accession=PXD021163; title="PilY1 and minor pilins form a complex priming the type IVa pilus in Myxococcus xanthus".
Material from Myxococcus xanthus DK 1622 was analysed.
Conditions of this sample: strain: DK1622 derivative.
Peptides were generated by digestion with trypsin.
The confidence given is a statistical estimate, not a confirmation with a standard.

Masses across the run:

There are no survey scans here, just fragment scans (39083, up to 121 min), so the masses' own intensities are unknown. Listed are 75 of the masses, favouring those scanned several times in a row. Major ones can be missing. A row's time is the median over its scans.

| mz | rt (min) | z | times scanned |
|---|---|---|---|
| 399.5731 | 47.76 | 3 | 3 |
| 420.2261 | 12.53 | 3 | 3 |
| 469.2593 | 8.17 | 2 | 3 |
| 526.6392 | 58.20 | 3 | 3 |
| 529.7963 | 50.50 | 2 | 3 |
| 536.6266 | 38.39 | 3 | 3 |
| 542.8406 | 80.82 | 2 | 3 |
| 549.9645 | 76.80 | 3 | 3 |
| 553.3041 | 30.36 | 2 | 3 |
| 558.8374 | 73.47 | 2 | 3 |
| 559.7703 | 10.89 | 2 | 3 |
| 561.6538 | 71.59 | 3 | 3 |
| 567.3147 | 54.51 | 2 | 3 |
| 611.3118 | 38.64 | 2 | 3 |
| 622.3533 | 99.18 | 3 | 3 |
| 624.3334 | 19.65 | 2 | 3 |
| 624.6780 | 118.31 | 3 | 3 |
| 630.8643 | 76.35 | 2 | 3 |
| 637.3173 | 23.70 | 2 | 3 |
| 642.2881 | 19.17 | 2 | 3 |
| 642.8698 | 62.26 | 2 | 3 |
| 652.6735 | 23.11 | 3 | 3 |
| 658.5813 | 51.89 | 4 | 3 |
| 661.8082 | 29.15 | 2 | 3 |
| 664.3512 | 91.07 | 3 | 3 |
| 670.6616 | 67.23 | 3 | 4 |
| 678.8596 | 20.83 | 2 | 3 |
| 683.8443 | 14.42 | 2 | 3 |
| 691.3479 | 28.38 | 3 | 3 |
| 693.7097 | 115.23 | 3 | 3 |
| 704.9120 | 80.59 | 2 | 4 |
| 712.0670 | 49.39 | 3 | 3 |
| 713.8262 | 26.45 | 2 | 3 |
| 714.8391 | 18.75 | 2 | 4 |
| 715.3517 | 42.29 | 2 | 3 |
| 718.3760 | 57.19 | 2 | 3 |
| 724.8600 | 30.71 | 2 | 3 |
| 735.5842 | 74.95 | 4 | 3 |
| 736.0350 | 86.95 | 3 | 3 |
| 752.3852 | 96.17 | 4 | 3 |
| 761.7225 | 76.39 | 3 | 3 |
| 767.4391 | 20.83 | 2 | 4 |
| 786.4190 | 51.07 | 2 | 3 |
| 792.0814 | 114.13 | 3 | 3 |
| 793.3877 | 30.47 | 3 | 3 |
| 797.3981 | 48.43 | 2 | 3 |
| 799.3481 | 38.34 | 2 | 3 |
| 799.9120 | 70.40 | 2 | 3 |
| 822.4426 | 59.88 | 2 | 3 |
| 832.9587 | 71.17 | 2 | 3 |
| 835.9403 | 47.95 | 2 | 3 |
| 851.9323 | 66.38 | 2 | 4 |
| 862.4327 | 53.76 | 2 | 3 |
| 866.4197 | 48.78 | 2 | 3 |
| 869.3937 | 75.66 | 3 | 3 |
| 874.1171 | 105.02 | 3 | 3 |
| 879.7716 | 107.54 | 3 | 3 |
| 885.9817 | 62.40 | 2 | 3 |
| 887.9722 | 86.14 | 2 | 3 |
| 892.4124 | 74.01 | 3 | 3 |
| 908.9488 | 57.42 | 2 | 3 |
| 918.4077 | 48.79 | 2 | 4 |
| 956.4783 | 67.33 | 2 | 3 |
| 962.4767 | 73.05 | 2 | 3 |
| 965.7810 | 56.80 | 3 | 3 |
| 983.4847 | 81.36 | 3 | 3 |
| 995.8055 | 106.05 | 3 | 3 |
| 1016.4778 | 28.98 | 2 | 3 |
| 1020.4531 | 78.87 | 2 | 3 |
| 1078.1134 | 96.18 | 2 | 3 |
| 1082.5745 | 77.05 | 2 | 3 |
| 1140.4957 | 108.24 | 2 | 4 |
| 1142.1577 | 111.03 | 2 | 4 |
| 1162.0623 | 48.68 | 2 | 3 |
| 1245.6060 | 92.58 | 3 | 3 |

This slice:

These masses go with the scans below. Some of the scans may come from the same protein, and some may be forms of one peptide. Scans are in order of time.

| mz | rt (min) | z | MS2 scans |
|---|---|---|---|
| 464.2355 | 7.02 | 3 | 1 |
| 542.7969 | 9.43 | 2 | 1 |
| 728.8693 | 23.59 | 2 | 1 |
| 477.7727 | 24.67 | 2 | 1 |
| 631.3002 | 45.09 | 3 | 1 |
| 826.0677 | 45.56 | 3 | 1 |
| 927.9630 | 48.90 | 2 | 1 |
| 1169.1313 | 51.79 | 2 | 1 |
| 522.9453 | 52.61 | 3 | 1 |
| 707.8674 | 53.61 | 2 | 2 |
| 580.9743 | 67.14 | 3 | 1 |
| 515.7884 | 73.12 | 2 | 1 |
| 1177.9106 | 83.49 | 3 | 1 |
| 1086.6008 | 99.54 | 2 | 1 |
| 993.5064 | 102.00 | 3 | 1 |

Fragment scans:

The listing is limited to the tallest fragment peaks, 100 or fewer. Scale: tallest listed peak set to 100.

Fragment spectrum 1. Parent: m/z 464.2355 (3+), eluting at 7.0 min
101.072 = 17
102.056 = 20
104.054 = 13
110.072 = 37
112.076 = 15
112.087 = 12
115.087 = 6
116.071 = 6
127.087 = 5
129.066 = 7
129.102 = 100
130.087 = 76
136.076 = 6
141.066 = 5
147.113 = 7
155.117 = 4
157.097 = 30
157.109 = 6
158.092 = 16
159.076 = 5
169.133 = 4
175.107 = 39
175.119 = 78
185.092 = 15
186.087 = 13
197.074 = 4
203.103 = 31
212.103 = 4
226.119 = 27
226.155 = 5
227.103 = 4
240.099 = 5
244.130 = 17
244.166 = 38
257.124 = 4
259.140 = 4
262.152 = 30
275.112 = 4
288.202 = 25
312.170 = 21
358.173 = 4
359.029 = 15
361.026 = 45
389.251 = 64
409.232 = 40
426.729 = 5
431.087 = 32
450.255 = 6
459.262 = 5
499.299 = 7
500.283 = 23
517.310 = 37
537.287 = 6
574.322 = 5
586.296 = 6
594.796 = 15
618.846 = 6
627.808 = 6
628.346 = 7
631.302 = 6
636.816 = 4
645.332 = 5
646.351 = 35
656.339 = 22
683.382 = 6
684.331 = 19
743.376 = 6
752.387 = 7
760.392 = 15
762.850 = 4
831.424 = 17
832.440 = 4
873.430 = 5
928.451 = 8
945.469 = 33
Peak assignments: 175.119 is y(1) +R; 288.202 is y(2) +L; 389.251 is y(3) +T; 517.310 is y(4) +Q; 646.351 is y(5) +E; 760.392 is y(6) +N; 831.424 is y(7) +A; 945.469 is y(8) +N; 537.287 is y(9)^2 +K; 594.796 is y(10)^2 +D; 645.332 is y(11)^2 +T; 203.103 is b(2) +TT; 631.302 is b(6); 157.109 is y(1)-H2O; 158.092 is y(1)-NH3; 499.299 is y(4)-H2O; 500.283 is y(4)-NH3; 628.346 is y(5)-H2O; 743.376 is y(6)-NH3; 928.451 is y(8)-NH3; 586.296 is y(10)-NH3^2; 636.816 is y(11)-NH3^2; 185.092 is b(2)-H2O; 175.107 is a(2); 358.173 is int. DKN; 101.072 is immonium Q; 102.056 is immonium E; 112.087 is immonium R-NH3
Match: TTDKNANEQTLR (99%)
Protein: Methyltransferase (MXAN_2401, Q1D9Q2)

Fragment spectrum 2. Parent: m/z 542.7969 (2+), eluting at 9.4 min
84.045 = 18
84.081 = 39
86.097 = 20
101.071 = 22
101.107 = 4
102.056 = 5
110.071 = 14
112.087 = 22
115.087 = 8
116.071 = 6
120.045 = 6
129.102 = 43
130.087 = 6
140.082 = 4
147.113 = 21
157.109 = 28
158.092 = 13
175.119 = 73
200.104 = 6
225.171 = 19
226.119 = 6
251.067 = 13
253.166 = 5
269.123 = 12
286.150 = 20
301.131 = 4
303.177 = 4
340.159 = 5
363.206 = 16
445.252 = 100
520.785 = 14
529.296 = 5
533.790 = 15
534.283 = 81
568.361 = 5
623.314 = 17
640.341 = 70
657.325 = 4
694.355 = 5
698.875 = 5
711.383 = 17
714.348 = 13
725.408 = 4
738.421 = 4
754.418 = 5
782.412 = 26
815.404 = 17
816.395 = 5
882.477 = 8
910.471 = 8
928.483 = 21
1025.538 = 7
Peak assignments: 175.119 is y(1) +R; 303.177 is y(2) +Q; 445.252 is y(4) +AA; 657.325 is y(6) +PD; 714.348 is y(7) +G; 815.404 is y(8) +T; 928.483 is y(9) +L; 640.341 is b(6); 711.383 is b(7) +A; 782.412 is b(8) +A; 910.471 is b(9) +Q; 157.109 is y(1)-H2O; 158.092 is y(1)-NH3; 286.150 is y(2)-NH3; 253.166 is b(2)-NH3; 623.314 is b(6)-NH3; 694.355 is b(7)-NH3; 754.418 is a(8); 882.477 is a(9); 533.790 is prec-H2O^2; 534.283 is prec-NH3^2; 200.104 is int. AQ; 84.045 is immonium Q-NH3; 86.097 is immonium L/I; 101.071 is immonium Q; 112.087 is immonium R-NH3
Match: RLTGPDAAQR (99%)
Protein: FrgA protein (frgA, Q1DD83)

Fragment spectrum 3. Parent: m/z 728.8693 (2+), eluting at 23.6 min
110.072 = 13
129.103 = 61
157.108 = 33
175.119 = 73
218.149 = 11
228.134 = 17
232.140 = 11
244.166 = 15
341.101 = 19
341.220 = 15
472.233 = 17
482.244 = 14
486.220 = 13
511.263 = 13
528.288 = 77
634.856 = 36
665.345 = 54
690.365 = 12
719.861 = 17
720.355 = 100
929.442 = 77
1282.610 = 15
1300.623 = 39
Peak assignments: 175.119 is y(1) +R; 528.288 is y(5); 1300.623 is y(12); 472.233 is b(3) +RWE; 929.442 is b(8); 1282.610 is b(12); 157.108 is y(1)-H2O; 511.263 is y(5)-NH3; 719.861 is prec-H2O^2; 720.355 is prec-NH3^2
Match: RWESAAVEPANAR (90%)
Protein: FrgA protein (frgA, Q1DD83)

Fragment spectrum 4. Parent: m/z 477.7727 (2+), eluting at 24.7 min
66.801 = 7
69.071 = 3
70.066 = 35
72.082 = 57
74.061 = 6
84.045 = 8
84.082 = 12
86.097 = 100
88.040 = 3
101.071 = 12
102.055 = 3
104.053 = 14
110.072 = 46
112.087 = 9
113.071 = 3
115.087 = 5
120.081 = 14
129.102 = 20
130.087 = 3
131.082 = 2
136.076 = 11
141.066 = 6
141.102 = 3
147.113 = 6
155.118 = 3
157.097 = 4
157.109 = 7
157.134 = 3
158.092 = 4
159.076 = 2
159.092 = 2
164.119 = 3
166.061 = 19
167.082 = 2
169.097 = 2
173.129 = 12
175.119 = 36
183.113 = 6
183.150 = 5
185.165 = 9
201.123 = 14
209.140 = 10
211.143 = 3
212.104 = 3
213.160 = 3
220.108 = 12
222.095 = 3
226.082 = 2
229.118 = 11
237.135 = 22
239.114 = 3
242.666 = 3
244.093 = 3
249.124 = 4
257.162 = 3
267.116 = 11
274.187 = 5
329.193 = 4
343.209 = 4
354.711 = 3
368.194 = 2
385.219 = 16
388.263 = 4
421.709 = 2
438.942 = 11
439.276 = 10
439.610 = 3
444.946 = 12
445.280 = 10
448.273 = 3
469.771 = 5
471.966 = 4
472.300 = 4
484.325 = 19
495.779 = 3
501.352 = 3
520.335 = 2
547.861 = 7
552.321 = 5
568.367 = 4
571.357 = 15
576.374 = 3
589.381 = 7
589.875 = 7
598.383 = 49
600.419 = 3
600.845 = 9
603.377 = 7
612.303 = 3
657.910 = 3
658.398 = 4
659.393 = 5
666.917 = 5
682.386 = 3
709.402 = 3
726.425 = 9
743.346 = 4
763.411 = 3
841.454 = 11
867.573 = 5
Peak assignments: 175.119 is y(1) +R; 274.187 is y(2) +V; 484.325 is y(4) +PI; 242.666 is y(4)^2; 726.425 is y(6) +QN; 841.454 is y(7) +D; 229.118 is b(2) +ID; 157.109 is y(1)-H2O; 158.092 is y(1)-NH3; 257.162 is y(2)-NH3; 709.402 is y(6)-NH3; 201.123 is a(2); 70.066 is immonium P; 72.082 is immonium V; 84.045 is immonium Q-NH3; 86.097 is immonium L/I; 88.040 is immonium D; 101.071 is immonium Q; 112.087 is immonium R-NH3
Match: IDQNPIVR (98%)
Protein: Methyltransferase (MXAN_2401, Q1D9Q2)

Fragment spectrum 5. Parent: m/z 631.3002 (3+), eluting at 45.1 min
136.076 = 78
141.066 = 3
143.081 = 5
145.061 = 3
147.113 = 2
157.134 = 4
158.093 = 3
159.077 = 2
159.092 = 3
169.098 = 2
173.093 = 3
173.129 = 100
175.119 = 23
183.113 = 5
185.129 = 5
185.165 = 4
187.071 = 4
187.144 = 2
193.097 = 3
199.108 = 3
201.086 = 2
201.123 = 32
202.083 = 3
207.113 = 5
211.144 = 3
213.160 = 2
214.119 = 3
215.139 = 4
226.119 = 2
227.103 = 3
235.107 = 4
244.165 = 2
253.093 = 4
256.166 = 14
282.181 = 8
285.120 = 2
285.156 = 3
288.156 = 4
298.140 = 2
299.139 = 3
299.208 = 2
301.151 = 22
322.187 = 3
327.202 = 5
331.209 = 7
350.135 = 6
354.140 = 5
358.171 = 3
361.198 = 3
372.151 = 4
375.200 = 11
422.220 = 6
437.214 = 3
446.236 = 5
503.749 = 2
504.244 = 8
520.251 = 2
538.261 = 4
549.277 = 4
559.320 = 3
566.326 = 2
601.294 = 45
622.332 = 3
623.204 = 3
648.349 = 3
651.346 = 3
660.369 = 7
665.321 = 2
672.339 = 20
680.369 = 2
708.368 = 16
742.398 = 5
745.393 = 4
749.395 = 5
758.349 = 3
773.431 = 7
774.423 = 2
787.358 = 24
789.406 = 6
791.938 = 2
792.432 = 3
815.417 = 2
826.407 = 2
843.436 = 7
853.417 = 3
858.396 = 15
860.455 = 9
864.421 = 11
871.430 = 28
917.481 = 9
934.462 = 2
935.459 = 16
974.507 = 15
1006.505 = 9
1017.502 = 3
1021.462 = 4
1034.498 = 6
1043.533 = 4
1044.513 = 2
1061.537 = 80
Peak assignments: 175.119 is y(1) +R; 375.200 is y(3) +AE; 504.244 is y(4) +E; 601.294 is y(5) +P; 301.151 is y(5)^2; 787.358 is y(7) +DA; 858.396 is y(8) +A; 1021.462 is y(9) +Y; 185.129 is b(2) +AL; 322.187 is b(3) +H; 437.214 is b(4) +D; 538.261 is b(5) +T; 651.346 is b(6) +L; 708.368 is b(7) +G; 871.430 is b(8) +Y; 1034.498 is b(9) +Y; 158.093 is y(1)-NH3; 358.171 is y(3)-NH3; 520.251 is b(5)-H2O; 853.417 is b(8)-H2O; 157.134 is a(2); 680.369 is a(7); 843.436 is a(8); 1006.505 is a(9); 298.140 is int. APE; 350.135 is int. YAD; 354.140 is int. HDT; 136.076 is immonium Y
Match: ALHDTLGYYADAPEAER (99%)
Protein: FrgA protein (frgA, Q1DD83)

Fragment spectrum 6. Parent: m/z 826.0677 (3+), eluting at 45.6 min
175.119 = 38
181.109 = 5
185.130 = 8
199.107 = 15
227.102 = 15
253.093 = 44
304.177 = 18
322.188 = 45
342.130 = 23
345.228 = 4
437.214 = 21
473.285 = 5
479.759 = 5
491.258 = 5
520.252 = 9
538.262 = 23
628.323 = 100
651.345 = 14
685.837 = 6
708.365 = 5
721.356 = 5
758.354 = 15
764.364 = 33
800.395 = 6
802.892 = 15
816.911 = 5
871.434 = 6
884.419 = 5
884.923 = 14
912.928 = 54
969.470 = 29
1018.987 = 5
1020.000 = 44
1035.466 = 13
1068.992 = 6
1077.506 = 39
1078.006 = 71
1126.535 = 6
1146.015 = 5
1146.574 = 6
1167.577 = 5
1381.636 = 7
Peak assignments: 175.119 is y(1) +R; 345.228 is y(3) +AV; 473.285 is y(4) +Q; 479.759 is y(8)^2; 628.323 is y(11)^2 +APE; 685.837 is y(12)^2 +D; 721.356 is y(13)^2 +A; 802.892 is y(14)^2 +Y; 884.419 is y(15)^2 +Y; 912.928 is y(16)^2 +G; 969.470 is y(17)^2 +L; 1020.000 is y(18)^2 +T; 1077.506 is y(19)^2 +D; 764.364 is y(20)^3 +H; 185.130 is b(2) +AL; 322.188 is b(3) +H; 437.214 is b(4) +D; 538.262 is b(5) +T; 651.345 is b(6) +L; 708.365 is b(7) +G; 871.434 is b(8) +Y; 1167.577 is y(10)-NH3; 1068.992 is y(19)-NH3^2; 304.177 is b(3)-H2O; 520.252 is b(5)-H2O; 199.107 is int. PE-CO; 227.102 is int. PE; 253.093 is int. HD; 884.923 is y(15)^2+i; 1078.006 is y(19)^2+i
Match: ALHDTLGYYADAPEAEREQAVR isolated at M+1 (99%)
Protein: FrgA protein (frgA, Q1DD83)

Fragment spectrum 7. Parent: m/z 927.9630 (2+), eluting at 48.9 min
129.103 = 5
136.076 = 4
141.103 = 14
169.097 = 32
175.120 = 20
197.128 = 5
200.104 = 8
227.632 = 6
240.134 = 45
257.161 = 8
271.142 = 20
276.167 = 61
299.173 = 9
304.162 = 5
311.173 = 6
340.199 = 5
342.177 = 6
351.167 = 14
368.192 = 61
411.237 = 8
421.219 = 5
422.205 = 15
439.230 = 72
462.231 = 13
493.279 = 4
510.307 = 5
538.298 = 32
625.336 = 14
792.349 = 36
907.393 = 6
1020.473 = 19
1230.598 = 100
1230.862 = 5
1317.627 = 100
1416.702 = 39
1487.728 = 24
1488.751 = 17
Peak assignments: 175.120 is y(1) +R; 276.167 is y(2) +T; 462.231 is y(4) +AD; 792.349 is y(7) +SQD; 1230.598 is y(11); 1317.627 is y(12) +S; 1416.702 is y(13) +V; 1487.728 is y(14) +A; 169.097 is b(2) +PA; 240.134 is b(3) +A; 368.192 is b(4) +Q; 439.230 is b(5) +A; 538.298 is b(6) +V; 625.336 is b(7) +S; 351.167 is b(4)-NH3; 421.219 is b(5)-H2O; 422.205 is b(5)-NH3; 141.103 is a(2); 340.199 is a(4); 411.237 is a(5); 510.307 is a(6); 200.104 is int. AQ; 271.142 is int. AAQ; 299.173 is int. QAV; 342.177 is int. AAQA
Match: PAAQAVSPLLDSQDADTR (99%)
Protein: FrgA protein (frgA, Q1DD83)

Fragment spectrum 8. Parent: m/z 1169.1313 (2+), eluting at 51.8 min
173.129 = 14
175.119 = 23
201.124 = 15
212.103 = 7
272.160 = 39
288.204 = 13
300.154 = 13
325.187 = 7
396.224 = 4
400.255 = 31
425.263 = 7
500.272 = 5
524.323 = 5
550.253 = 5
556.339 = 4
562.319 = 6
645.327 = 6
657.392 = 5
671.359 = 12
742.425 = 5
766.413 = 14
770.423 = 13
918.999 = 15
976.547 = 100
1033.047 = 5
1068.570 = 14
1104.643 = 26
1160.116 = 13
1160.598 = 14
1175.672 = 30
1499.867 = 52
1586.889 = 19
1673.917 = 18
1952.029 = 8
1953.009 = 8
Peak assignments: none made
Match: none found

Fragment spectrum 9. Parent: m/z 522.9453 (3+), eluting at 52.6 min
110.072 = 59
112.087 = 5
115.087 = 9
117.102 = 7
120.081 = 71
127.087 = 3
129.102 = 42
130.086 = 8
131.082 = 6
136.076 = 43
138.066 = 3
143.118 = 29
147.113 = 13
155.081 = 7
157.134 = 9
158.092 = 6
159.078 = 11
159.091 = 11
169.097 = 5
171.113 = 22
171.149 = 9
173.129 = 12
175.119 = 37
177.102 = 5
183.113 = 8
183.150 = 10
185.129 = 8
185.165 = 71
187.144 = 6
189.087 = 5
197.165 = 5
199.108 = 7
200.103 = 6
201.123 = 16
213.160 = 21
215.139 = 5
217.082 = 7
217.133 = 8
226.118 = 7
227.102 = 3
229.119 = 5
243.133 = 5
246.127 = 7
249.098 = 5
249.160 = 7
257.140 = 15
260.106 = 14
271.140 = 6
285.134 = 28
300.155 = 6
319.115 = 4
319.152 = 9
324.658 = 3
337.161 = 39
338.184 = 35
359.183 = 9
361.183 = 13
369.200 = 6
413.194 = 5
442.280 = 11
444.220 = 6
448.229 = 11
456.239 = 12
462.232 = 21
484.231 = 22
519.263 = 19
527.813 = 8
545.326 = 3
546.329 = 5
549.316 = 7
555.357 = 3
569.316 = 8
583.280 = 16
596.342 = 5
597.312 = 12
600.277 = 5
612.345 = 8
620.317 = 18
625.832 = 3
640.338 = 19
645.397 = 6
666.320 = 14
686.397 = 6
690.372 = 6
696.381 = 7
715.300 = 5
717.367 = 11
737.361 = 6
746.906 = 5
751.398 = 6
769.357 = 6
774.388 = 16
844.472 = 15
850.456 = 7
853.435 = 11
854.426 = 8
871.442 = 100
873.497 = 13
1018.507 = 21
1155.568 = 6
Peak assignments: 175.119 is y(1) +R; 448.229 is y(3) +WS; 519.263 is y(4) +A; 620.317 is y(5) +T; 717.367 is y(6) +P; 359.183 is y(6)^2; 774.388 is y(7) +G; 871.442 is y(8) +P; 1018.507 is y(9) +F; 1155.568 is y(10) +H; 213.160 is b(2) +VL; 549.316 is b(5) +AQH; 696.381 is b(6) +F; 850.456 is b(8) +PG; 158.092 is y(1)-NH3; 853.435 is y(8)-H2O; 185.165 is a(2); 337.161 is int. AQH; 413.194 is int. QHF; 484.231 is int. AQHF; 110.072 is immonium H; 112.087 is immonium R-NH3; 120.081 is immonium F; 159.091 is immonium W
Match: VLAQHFPGPTAWSR (99%)
Protein: FrgA protein (frgA, Q1DD83)
Probable second peptide in the scan: VTSAMLPGLR/2 at m/z 522.80, with 201.123 is b(2); 442.280 is y(4); 555.357 is y(5); 686.397 is y(6); 844.472 is y(8)

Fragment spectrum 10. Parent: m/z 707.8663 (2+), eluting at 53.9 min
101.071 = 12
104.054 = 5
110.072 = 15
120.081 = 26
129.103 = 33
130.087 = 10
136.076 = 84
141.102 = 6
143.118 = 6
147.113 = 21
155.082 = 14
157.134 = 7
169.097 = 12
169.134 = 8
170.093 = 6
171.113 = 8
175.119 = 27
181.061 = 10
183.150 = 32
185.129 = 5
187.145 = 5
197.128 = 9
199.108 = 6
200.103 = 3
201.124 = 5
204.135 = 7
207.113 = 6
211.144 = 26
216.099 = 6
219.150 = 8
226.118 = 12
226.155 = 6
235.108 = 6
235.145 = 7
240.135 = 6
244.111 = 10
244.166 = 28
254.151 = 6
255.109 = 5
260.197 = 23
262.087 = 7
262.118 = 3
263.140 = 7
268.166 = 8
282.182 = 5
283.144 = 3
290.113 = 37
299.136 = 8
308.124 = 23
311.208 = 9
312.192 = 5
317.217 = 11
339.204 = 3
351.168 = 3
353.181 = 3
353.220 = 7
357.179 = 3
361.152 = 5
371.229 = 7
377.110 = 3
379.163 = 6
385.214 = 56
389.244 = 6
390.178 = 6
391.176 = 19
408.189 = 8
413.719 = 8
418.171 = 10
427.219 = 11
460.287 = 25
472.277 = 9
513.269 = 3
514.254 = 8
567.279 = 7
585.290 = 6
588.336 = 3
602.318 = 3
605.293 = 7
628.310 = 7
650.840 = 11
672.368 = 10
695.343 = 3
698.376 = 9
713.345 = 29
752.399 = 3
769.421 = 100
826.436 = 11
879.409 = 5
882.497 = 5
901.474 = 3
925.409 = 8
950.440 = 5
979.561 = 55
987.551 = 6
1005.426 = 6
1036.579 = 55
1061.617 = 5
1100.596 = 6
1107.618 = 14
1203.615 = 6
Peak assignments: 175.119 is y(1) +R; 460.287 is y(4) +ALT; 672.368 is y(6) +PD; 769.421 is y(7) +P; 385.214 is y(7)^2; 882.497 is y(8) +L; 979.561 is y(9) +P; 1036.579 is y(10) +G; 1107.618 is y(11) +A; 308.124 is b(3) +GSY; 379.163 is b(4) +A; 752.399 is y(7)-NH3; 290.113 is b(3)-H2O; 361.152 is b(4)-H2O; 418.171 is b(5)-H2O; 628.310 is b(7)-H2O; 351.168 is a(4); 155.082 is int. GP; 157.134 is int. AL-CO; 183.150 is int. PL-CO; 185.129 is int. AL; 207.113 is int. YA-CO; 211.144 is int. PL; 226.118 is int. AGP; 235.108 is int. YA; 268.166 is int. GPL; 339.204 is int. AGPL; 136.076 is immonium Y
Match: GSYAGPLPPDALTR (90%)
Protein: FrgA protein (frgA, Q1DD83)

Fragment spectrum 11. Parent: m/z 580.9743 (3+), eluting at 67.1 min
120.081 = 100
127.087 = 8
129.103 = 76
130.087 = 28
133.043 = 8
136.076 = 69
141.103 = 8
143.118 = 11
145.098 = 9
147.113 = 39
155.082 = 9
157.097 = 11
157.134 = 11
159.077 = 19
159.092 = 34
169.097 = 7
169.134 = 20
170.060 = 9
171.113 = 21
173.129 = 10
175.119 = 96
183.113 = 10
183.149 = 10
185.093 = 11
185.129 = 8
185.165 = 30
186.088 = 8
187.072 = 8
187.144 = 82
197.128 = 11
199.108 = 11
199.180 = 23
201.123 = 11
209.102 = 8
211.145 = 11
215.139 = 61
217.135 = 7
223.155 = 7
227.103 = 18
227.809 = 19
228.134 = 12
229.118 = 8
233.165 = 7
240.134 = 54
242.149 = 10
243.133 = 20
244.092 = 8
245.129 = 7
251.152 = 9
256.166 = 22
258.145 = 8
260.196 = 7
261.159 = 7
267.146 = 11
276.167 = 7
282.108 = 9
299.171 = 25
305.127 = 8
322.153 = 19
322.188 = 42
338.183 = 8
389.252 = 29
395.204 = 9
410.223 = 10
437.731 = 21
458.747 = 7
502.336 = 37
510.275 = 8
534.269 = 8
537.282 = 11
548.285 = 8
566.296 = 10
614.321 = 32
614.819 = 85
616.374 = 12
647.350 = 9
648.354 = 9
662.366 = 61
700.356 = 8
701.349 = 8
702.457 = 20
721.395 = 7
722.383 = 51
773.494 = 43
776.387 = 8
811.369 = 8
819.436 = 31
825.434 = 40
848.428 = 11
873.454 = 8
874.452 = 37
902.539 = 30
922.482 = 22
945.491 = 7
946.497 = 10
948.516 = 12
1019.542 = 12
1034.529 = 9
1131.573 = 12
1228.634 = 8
Peak assignments: 175.119 is y(1) +R; 276.167 is y(2) +T; 389.252 is y(3) +L; 502.336 is y(4) +L; 662.366 is y(5) +C[+57.0215]; 825.434 is y(6) +Y; 922.482 is y(7) +P; 1019.542 is y(8) +P; 510.275 is y(8)^2; 256.166 is b(3) +AAL; 722.383 is b(7); 819.436 is b(8) +P; 410.223 is b(8)^2; 458.747 is b(9)^2 +P; 133.043 is immonium C(cam); 136.076 is immonium Y
Match: AALLHTDPPYC[+57.0215]LLTR (99%)
Protein: Methyltransferase (MXAN_2401, Q1D9Q2)

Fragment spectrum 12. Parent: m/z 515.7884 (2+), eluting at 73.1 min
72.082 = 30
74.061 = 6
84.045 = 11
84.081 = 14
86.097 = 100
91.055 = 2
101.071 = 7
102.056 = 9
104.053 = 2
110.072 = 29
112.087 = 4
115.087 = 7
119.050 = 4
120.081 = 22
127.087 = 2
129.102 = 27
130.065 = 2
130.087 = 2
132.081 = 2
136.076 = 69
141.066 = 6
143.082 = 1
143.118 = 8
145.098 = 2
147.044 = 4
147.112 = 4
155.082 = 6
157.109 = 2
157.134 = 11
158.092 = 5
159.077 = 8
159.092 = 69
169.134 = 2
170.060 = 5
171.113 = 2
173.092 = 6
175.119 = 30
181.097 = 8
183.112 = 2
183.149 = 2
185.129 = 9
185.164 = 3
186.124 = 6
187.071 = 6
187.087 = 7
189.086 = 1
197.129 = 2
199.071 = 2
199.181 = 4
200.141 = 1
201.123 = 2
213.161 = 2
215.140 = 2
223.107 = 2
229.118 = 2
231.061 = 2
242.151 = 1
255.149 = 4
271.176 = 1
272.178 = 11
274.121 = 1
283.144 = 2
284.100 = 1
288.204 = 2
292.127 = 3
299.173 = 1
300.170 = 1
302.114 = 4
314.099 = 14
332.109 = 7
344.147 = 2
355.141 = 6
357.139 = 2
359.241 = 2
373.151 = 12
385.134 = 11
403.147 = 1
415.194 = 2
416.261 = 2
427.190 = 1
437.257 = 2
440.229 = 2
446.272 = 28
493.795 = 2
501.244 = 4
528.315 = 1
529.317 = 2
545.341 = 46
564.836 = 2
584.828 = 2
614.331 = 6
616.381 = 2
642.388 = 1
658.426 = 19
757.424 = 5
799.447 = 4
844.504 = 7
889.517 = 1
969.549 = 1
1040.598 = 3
Peak assignments: 175.119 is y(1) +R; 288.204 is y(2) +L; 359.241 is y(3) +A; 446.272 is y(4) +S; 545.341 is y(5) +V; 658.426 is y(6) +L; 844.504 is y(7) +W; 187.071 is b(2) +AD; 373.151 is b(3) +W; 157.109 is y(1)-H2O; 158.092 is y(1)-NH3; 271.176 is y(2)-NH3; 528.315 is y(5)-NH3; 355.141 is b(3)-H2O; 159.077 is a(2); 157.134 is int. AL-CO; 185.129 is int. AL; 185.164 is int. LV-CO; 213.161 is int. LV; 272.178 is int. WL-CO; 274.121 is int. DW-CO; 300.170 is int. WL; 302.114 is int. DW; 72.082 is immonium V; 86.097 is immonium L/I; 112.087 is immonium R-NH3; 159.092 is immonium W
Match: ADWLVSALR (99%)
Protein: FrgA protein (frgA, Q1DD83)

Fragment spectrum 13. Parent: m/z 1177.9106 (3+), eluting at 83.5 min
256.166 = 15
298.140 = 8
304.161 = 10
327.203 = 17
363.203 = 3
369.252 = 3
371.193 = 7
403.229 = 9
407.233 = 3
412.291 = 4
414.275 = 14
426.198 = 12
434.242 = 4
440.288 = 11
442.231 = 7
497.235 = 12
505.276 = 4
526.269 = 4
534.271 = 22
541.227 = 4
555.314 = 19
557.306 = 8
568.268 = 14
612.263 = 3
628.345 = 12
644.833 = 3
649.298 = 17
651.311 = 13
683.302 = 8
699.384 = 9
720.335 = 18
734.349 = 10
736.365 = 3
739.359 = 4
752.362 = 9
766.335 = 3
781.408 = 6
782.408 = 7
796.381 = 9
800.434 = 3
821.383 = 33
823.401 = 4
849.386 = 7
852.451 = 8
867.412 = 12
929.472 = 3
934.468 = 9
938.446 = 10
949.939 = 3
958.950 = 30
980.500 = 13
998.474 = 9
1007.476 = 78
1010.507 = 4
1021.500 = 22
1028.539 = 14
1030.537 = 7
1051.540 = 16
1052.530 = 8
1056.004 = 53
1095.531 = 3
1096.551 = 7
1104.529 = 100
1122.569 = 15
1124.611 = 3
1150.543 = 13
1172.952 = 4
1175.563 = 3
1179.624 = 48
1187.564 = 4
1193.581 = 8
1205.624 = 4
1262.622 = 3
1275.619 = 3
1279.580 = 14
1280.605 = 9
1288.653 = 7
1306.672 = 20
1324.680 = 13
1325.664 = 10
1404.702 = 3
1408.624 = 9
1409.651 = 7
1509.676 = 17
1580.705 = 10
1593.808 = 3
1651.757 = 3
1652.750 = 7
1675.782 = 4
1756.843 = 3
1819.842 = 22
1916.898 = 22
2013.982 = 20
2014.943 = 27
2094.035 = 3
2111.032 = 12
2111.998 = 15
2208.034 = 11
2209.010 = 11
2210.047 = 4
Peak assignments: 304.161 is y(2) +ER; 403.229 is y(3) +V; 534.271 is y(4) +M; 649.298 is y(5) +D; 720.335 is y(6) +A; 821.383 is y(7) +T; 934.468 is y(8) +L; 1021.500 is y(9) +S; 1150.543 is y(10) +E; 1279.580 is y(11) +E; 1408.624 is y(12) +E; 1509.676 is y(13) +T; 1580.705 is y(14) +A; 1651.757 is y(15) +A; 1819.842 is y(17) +PA; 1916.898 is y(18) +P; 958.950 is y(18)^2; 1007.476 is y(19)^2 +P; 1056.004 is y(20)^2 +P; 2208.034 is y(21) +P; 1104.529 is y(21)^2; 256.166 is b(3) +LAA; 327.203 is b(4) +A; 440.288 is b(5) +L; 555.314 is b(6) +D; 781.408 is b(8) +PE; 852.451 is b(9) +A; 980.500 is b(10) +Q; 1051.540 is b(11) +A; 1122.569 is b(12) +A; 1324.680 is b(14) +TT; 949.939 is y(18)-H2O^2; 998.474 is y(19)-H2O^2; 1095.531 is y(21)-H2O^2; 1205.624 is b(13)-H2O; 1306.672 is b(14)-H2O; 1404.702 is b(15)-NH3; 412.291 is a(5); 298.140 is int. PEA; 363.203 is int. PPPA; 371.193 is int. AALD; 426.198 is int. PEAQ; 434.242 is int. PPPAA; 497.235 is int. PEAQA; 505.276 is int. PPPAAA; 557.306 is int. PPPPPA
Match: LAAALDPEAQAATTPPPPPAAATEEESLTADMVER (99%)
Protein: FrgA protein (frgA, Q1DD83)

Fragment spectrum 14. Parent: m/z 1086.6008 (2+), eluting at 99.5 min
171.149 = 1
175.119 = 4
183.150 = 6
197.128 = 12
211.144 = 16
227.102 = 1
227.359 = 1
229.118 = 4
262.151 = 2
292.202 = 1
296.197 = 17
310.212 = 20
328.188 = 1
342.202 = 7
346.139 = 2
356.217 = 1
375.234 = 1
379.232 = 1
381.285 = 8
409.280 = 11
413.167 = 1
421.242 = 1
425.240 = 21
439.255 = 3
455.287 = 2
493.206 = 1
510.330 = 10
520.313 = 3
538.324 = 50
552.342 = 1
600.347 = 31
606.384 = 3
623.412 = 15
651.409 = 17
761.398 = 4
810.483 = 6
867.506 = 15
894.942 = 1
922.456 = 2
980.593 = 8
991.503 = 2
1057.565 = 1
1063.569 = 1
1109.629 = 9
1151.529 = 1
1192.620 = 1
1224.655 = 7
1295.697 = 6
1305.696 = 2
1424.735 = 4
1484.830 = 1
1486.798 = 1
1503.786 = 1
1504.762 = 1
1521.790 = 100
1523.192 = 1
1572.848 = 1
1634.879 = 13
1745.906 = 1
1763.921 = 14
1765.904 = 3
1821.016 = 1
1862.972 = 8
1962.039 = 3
Peak assignments: 175.119 is y(1) +R; 262.151 is y(2) +S; 375.234 is y(3) +L; 600.347 is y(6) +PGA; 810.483 is y(8) +PI; 867.506 is y(9) +G; 980.593 is y(10) +L; 1109.629 is y(11) +E; 1224.655 is y(12) +D; 1295.697 is y(13) +A; 1424.735 is y(14) +E; 1521.790 is y(15) +P; 761.398 is y(15)^2; 1634.879 is y(16) +L; 1763.921 is y(17) +E; 1862.972 is y(18) +V; 1962.039 is y(19) +V; 211.144 is b(2) +LP; 310.212 is b(3) +V; 409.280 is b(4) +V; 538.324 is b(5) +E; 651.409 is b(6) +L; 1063.569 is b(10); 1192.620 is b(11) +E; 1305.696 is b(12) +L; 1572.848 is b(15) +GPI; 1503.786 is y(15)-H2O; 1504.762 is y(15)-NH3; 1745.906 is y(17)-H2O; 292.202 is b(3)-H2O; 520.313 is b(5)-H2O; 183.150 is a(2); 381.285 is a(4); 510.330 is a(5); 623.412 is a(6); 197.128 is int. PV; 227.102 is int. PE; 229.118 is int. VE; 296.197 is int. PVV; 328.188 is int. VVE; 342.202 is int. VEL; 413.167 is int. PEAD; 425.240 is int. PVVE; 439.255 is int. VELP
Match: LPVVELPEADELGPIPGALSR (99%)
Protein: FrgA protein (frgA, Q1DD83)

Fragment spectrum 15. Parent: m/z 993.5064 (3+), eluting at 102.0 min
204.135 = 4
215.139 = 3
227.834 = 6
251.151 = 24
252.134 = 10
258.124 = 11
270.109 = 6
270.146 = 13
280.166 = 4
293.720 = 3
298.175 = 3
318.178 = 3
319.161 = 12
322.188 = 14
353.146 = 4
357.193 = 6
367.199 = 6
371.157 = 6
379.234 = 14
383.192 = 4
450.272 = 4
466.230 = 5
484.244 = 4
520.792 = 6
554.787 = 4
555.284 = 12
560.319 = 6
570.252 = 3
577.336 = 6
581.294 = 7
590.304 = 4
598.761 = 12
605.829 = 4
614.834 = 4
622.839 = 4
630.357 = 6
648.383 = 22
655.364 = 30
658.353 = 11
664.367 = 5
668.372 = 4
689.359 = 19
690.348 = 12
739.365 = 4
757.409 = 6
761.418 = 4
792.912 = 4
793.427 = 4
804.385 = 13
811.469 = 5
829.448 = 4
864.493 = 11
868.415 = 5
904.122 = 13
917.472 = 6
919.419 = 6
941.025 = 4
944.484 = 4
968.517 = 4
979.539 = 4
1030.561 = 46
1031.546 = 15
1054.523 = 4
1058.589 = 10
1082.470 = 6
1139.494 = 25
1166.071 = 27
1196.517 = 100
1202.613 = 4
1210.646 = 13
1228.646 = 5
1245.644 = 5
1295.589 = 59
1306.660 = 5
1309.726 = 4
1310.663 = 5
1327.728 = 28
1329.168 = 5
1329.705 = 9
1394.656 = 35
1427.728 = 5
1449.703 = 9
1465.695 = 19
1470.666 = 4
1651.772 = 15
Peak assignments: 560.319 is y(5); 689.359 is y(6) +E; 804.385 is y(7) +D; 919.419 is y(8) +D; 1082.470 is y(9) +Y; 1139.494 is y(10) +G; 570.252 is y(10)^2; 1196.517 is y(11) +G; 598.761 is y(11)^2; 1295.589 is y(12) +V; 1394.656 is y(13) +V; 1465.695 is y(14) +A; 1651.772 is y(15) +W; 1166.071 is y(22)^2; 1306.660 is y(25)^2 +PLA; 270.146 is b(3) +TPA; 367.199 is b(4) +P; 577.336 is b(6) +PL; 648.383 is b(7) +A; 917.472 is b(10) +PGD; 1030.561 is b(11) +L; 1228.646 is b(13) +PT; 1327.728 is b(14) +V; 252.134 is b(3)-H2O; 630.357 is b(7)-H2O; 1210.646 is b(13)-H2O; 1309.726 is b(14)-H2O; 258.124 is int. WA; 270.109 is int. PGD; 280.166 is int. PTV-H2O; 298.175 is int. PTV; 357.193 is int. VWA; 379.234 is int. APPL; 383.192 is int. PGDL; 581.294 is int. PGDLPT
Match: TPAPPLAPGDLPTVWAVVGGYDDEGEAKR (90%); else PTAPPLAPGDLPTVWAVVGGYDDEGEAKR (5%)
Protein: Methyltransferase (MXAN_2401, Q1D9Q2)

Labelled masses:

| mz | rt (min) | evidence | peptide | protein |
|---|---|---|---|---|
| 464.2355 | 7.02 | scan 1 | TTDKNANEQTLR | Methyltransferase (Q1D9Q2) |
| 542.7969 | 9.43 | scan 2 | RLTGPDAAQR | frgA |
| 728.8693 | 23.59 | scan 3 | RWESAAVEPANAR | frgA |
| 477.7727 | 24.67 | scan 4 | IDQNPIVR | Methyltransferase (Q1D9Q2) |
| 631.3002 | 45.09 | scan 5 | ALHDTLGYYADAPEAER | frgA |
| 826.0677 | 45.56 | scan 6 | ALHDTLGYYADAPEAEREQAVR isolated at M+1 | frgA |
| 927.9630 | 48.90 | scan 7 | PAAQAVSPLLDSQDADTR | frgA |
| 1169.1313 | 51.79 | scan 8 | no label | - |
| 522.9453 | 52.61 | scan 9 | VLAQHFPGPTAWSR | frgA |
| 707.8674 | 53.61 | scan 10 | GSYAGPLPPDALTR | frgA |
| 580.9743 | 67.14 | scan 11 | AALLHTDPPYC[+57.0215]LLTR | Methyltransferase (Q1D9Q2) |
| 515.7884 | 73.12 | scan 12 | ADWLVSALR | frgA |
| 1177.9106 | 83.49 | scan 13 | LAAALDPEAQAATTPPPPPAAATEEESLTADMVER | frgA |
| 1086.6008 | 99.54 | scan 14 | LPVVELPEADELGPIPGALSR | frgA |
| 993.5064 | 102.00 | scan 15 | TPAPPLAPGDLPTVWAVVGGYDDEGEAKR | Methyltransferase (Q1D9Q2) |

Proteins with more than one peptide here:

- Scans 1, 4, 11 and 15: 4 peptides of Methyltransferase (MXAN_2401, Q1D9Q2). These scans cover residues 32-46, 62-69, 131-142 and 153-181 of its 260 residues.
- Scans 2, 3, 5, 6, 7, 9, 10, 12, 13 and 14: 10 peptides of FrgA protein (frgA, Q1DD83). These scans cover residues 150-184, 510-523, 665-674, 691-725, 729-746, 878-886 and 903-937 of its 942 residues.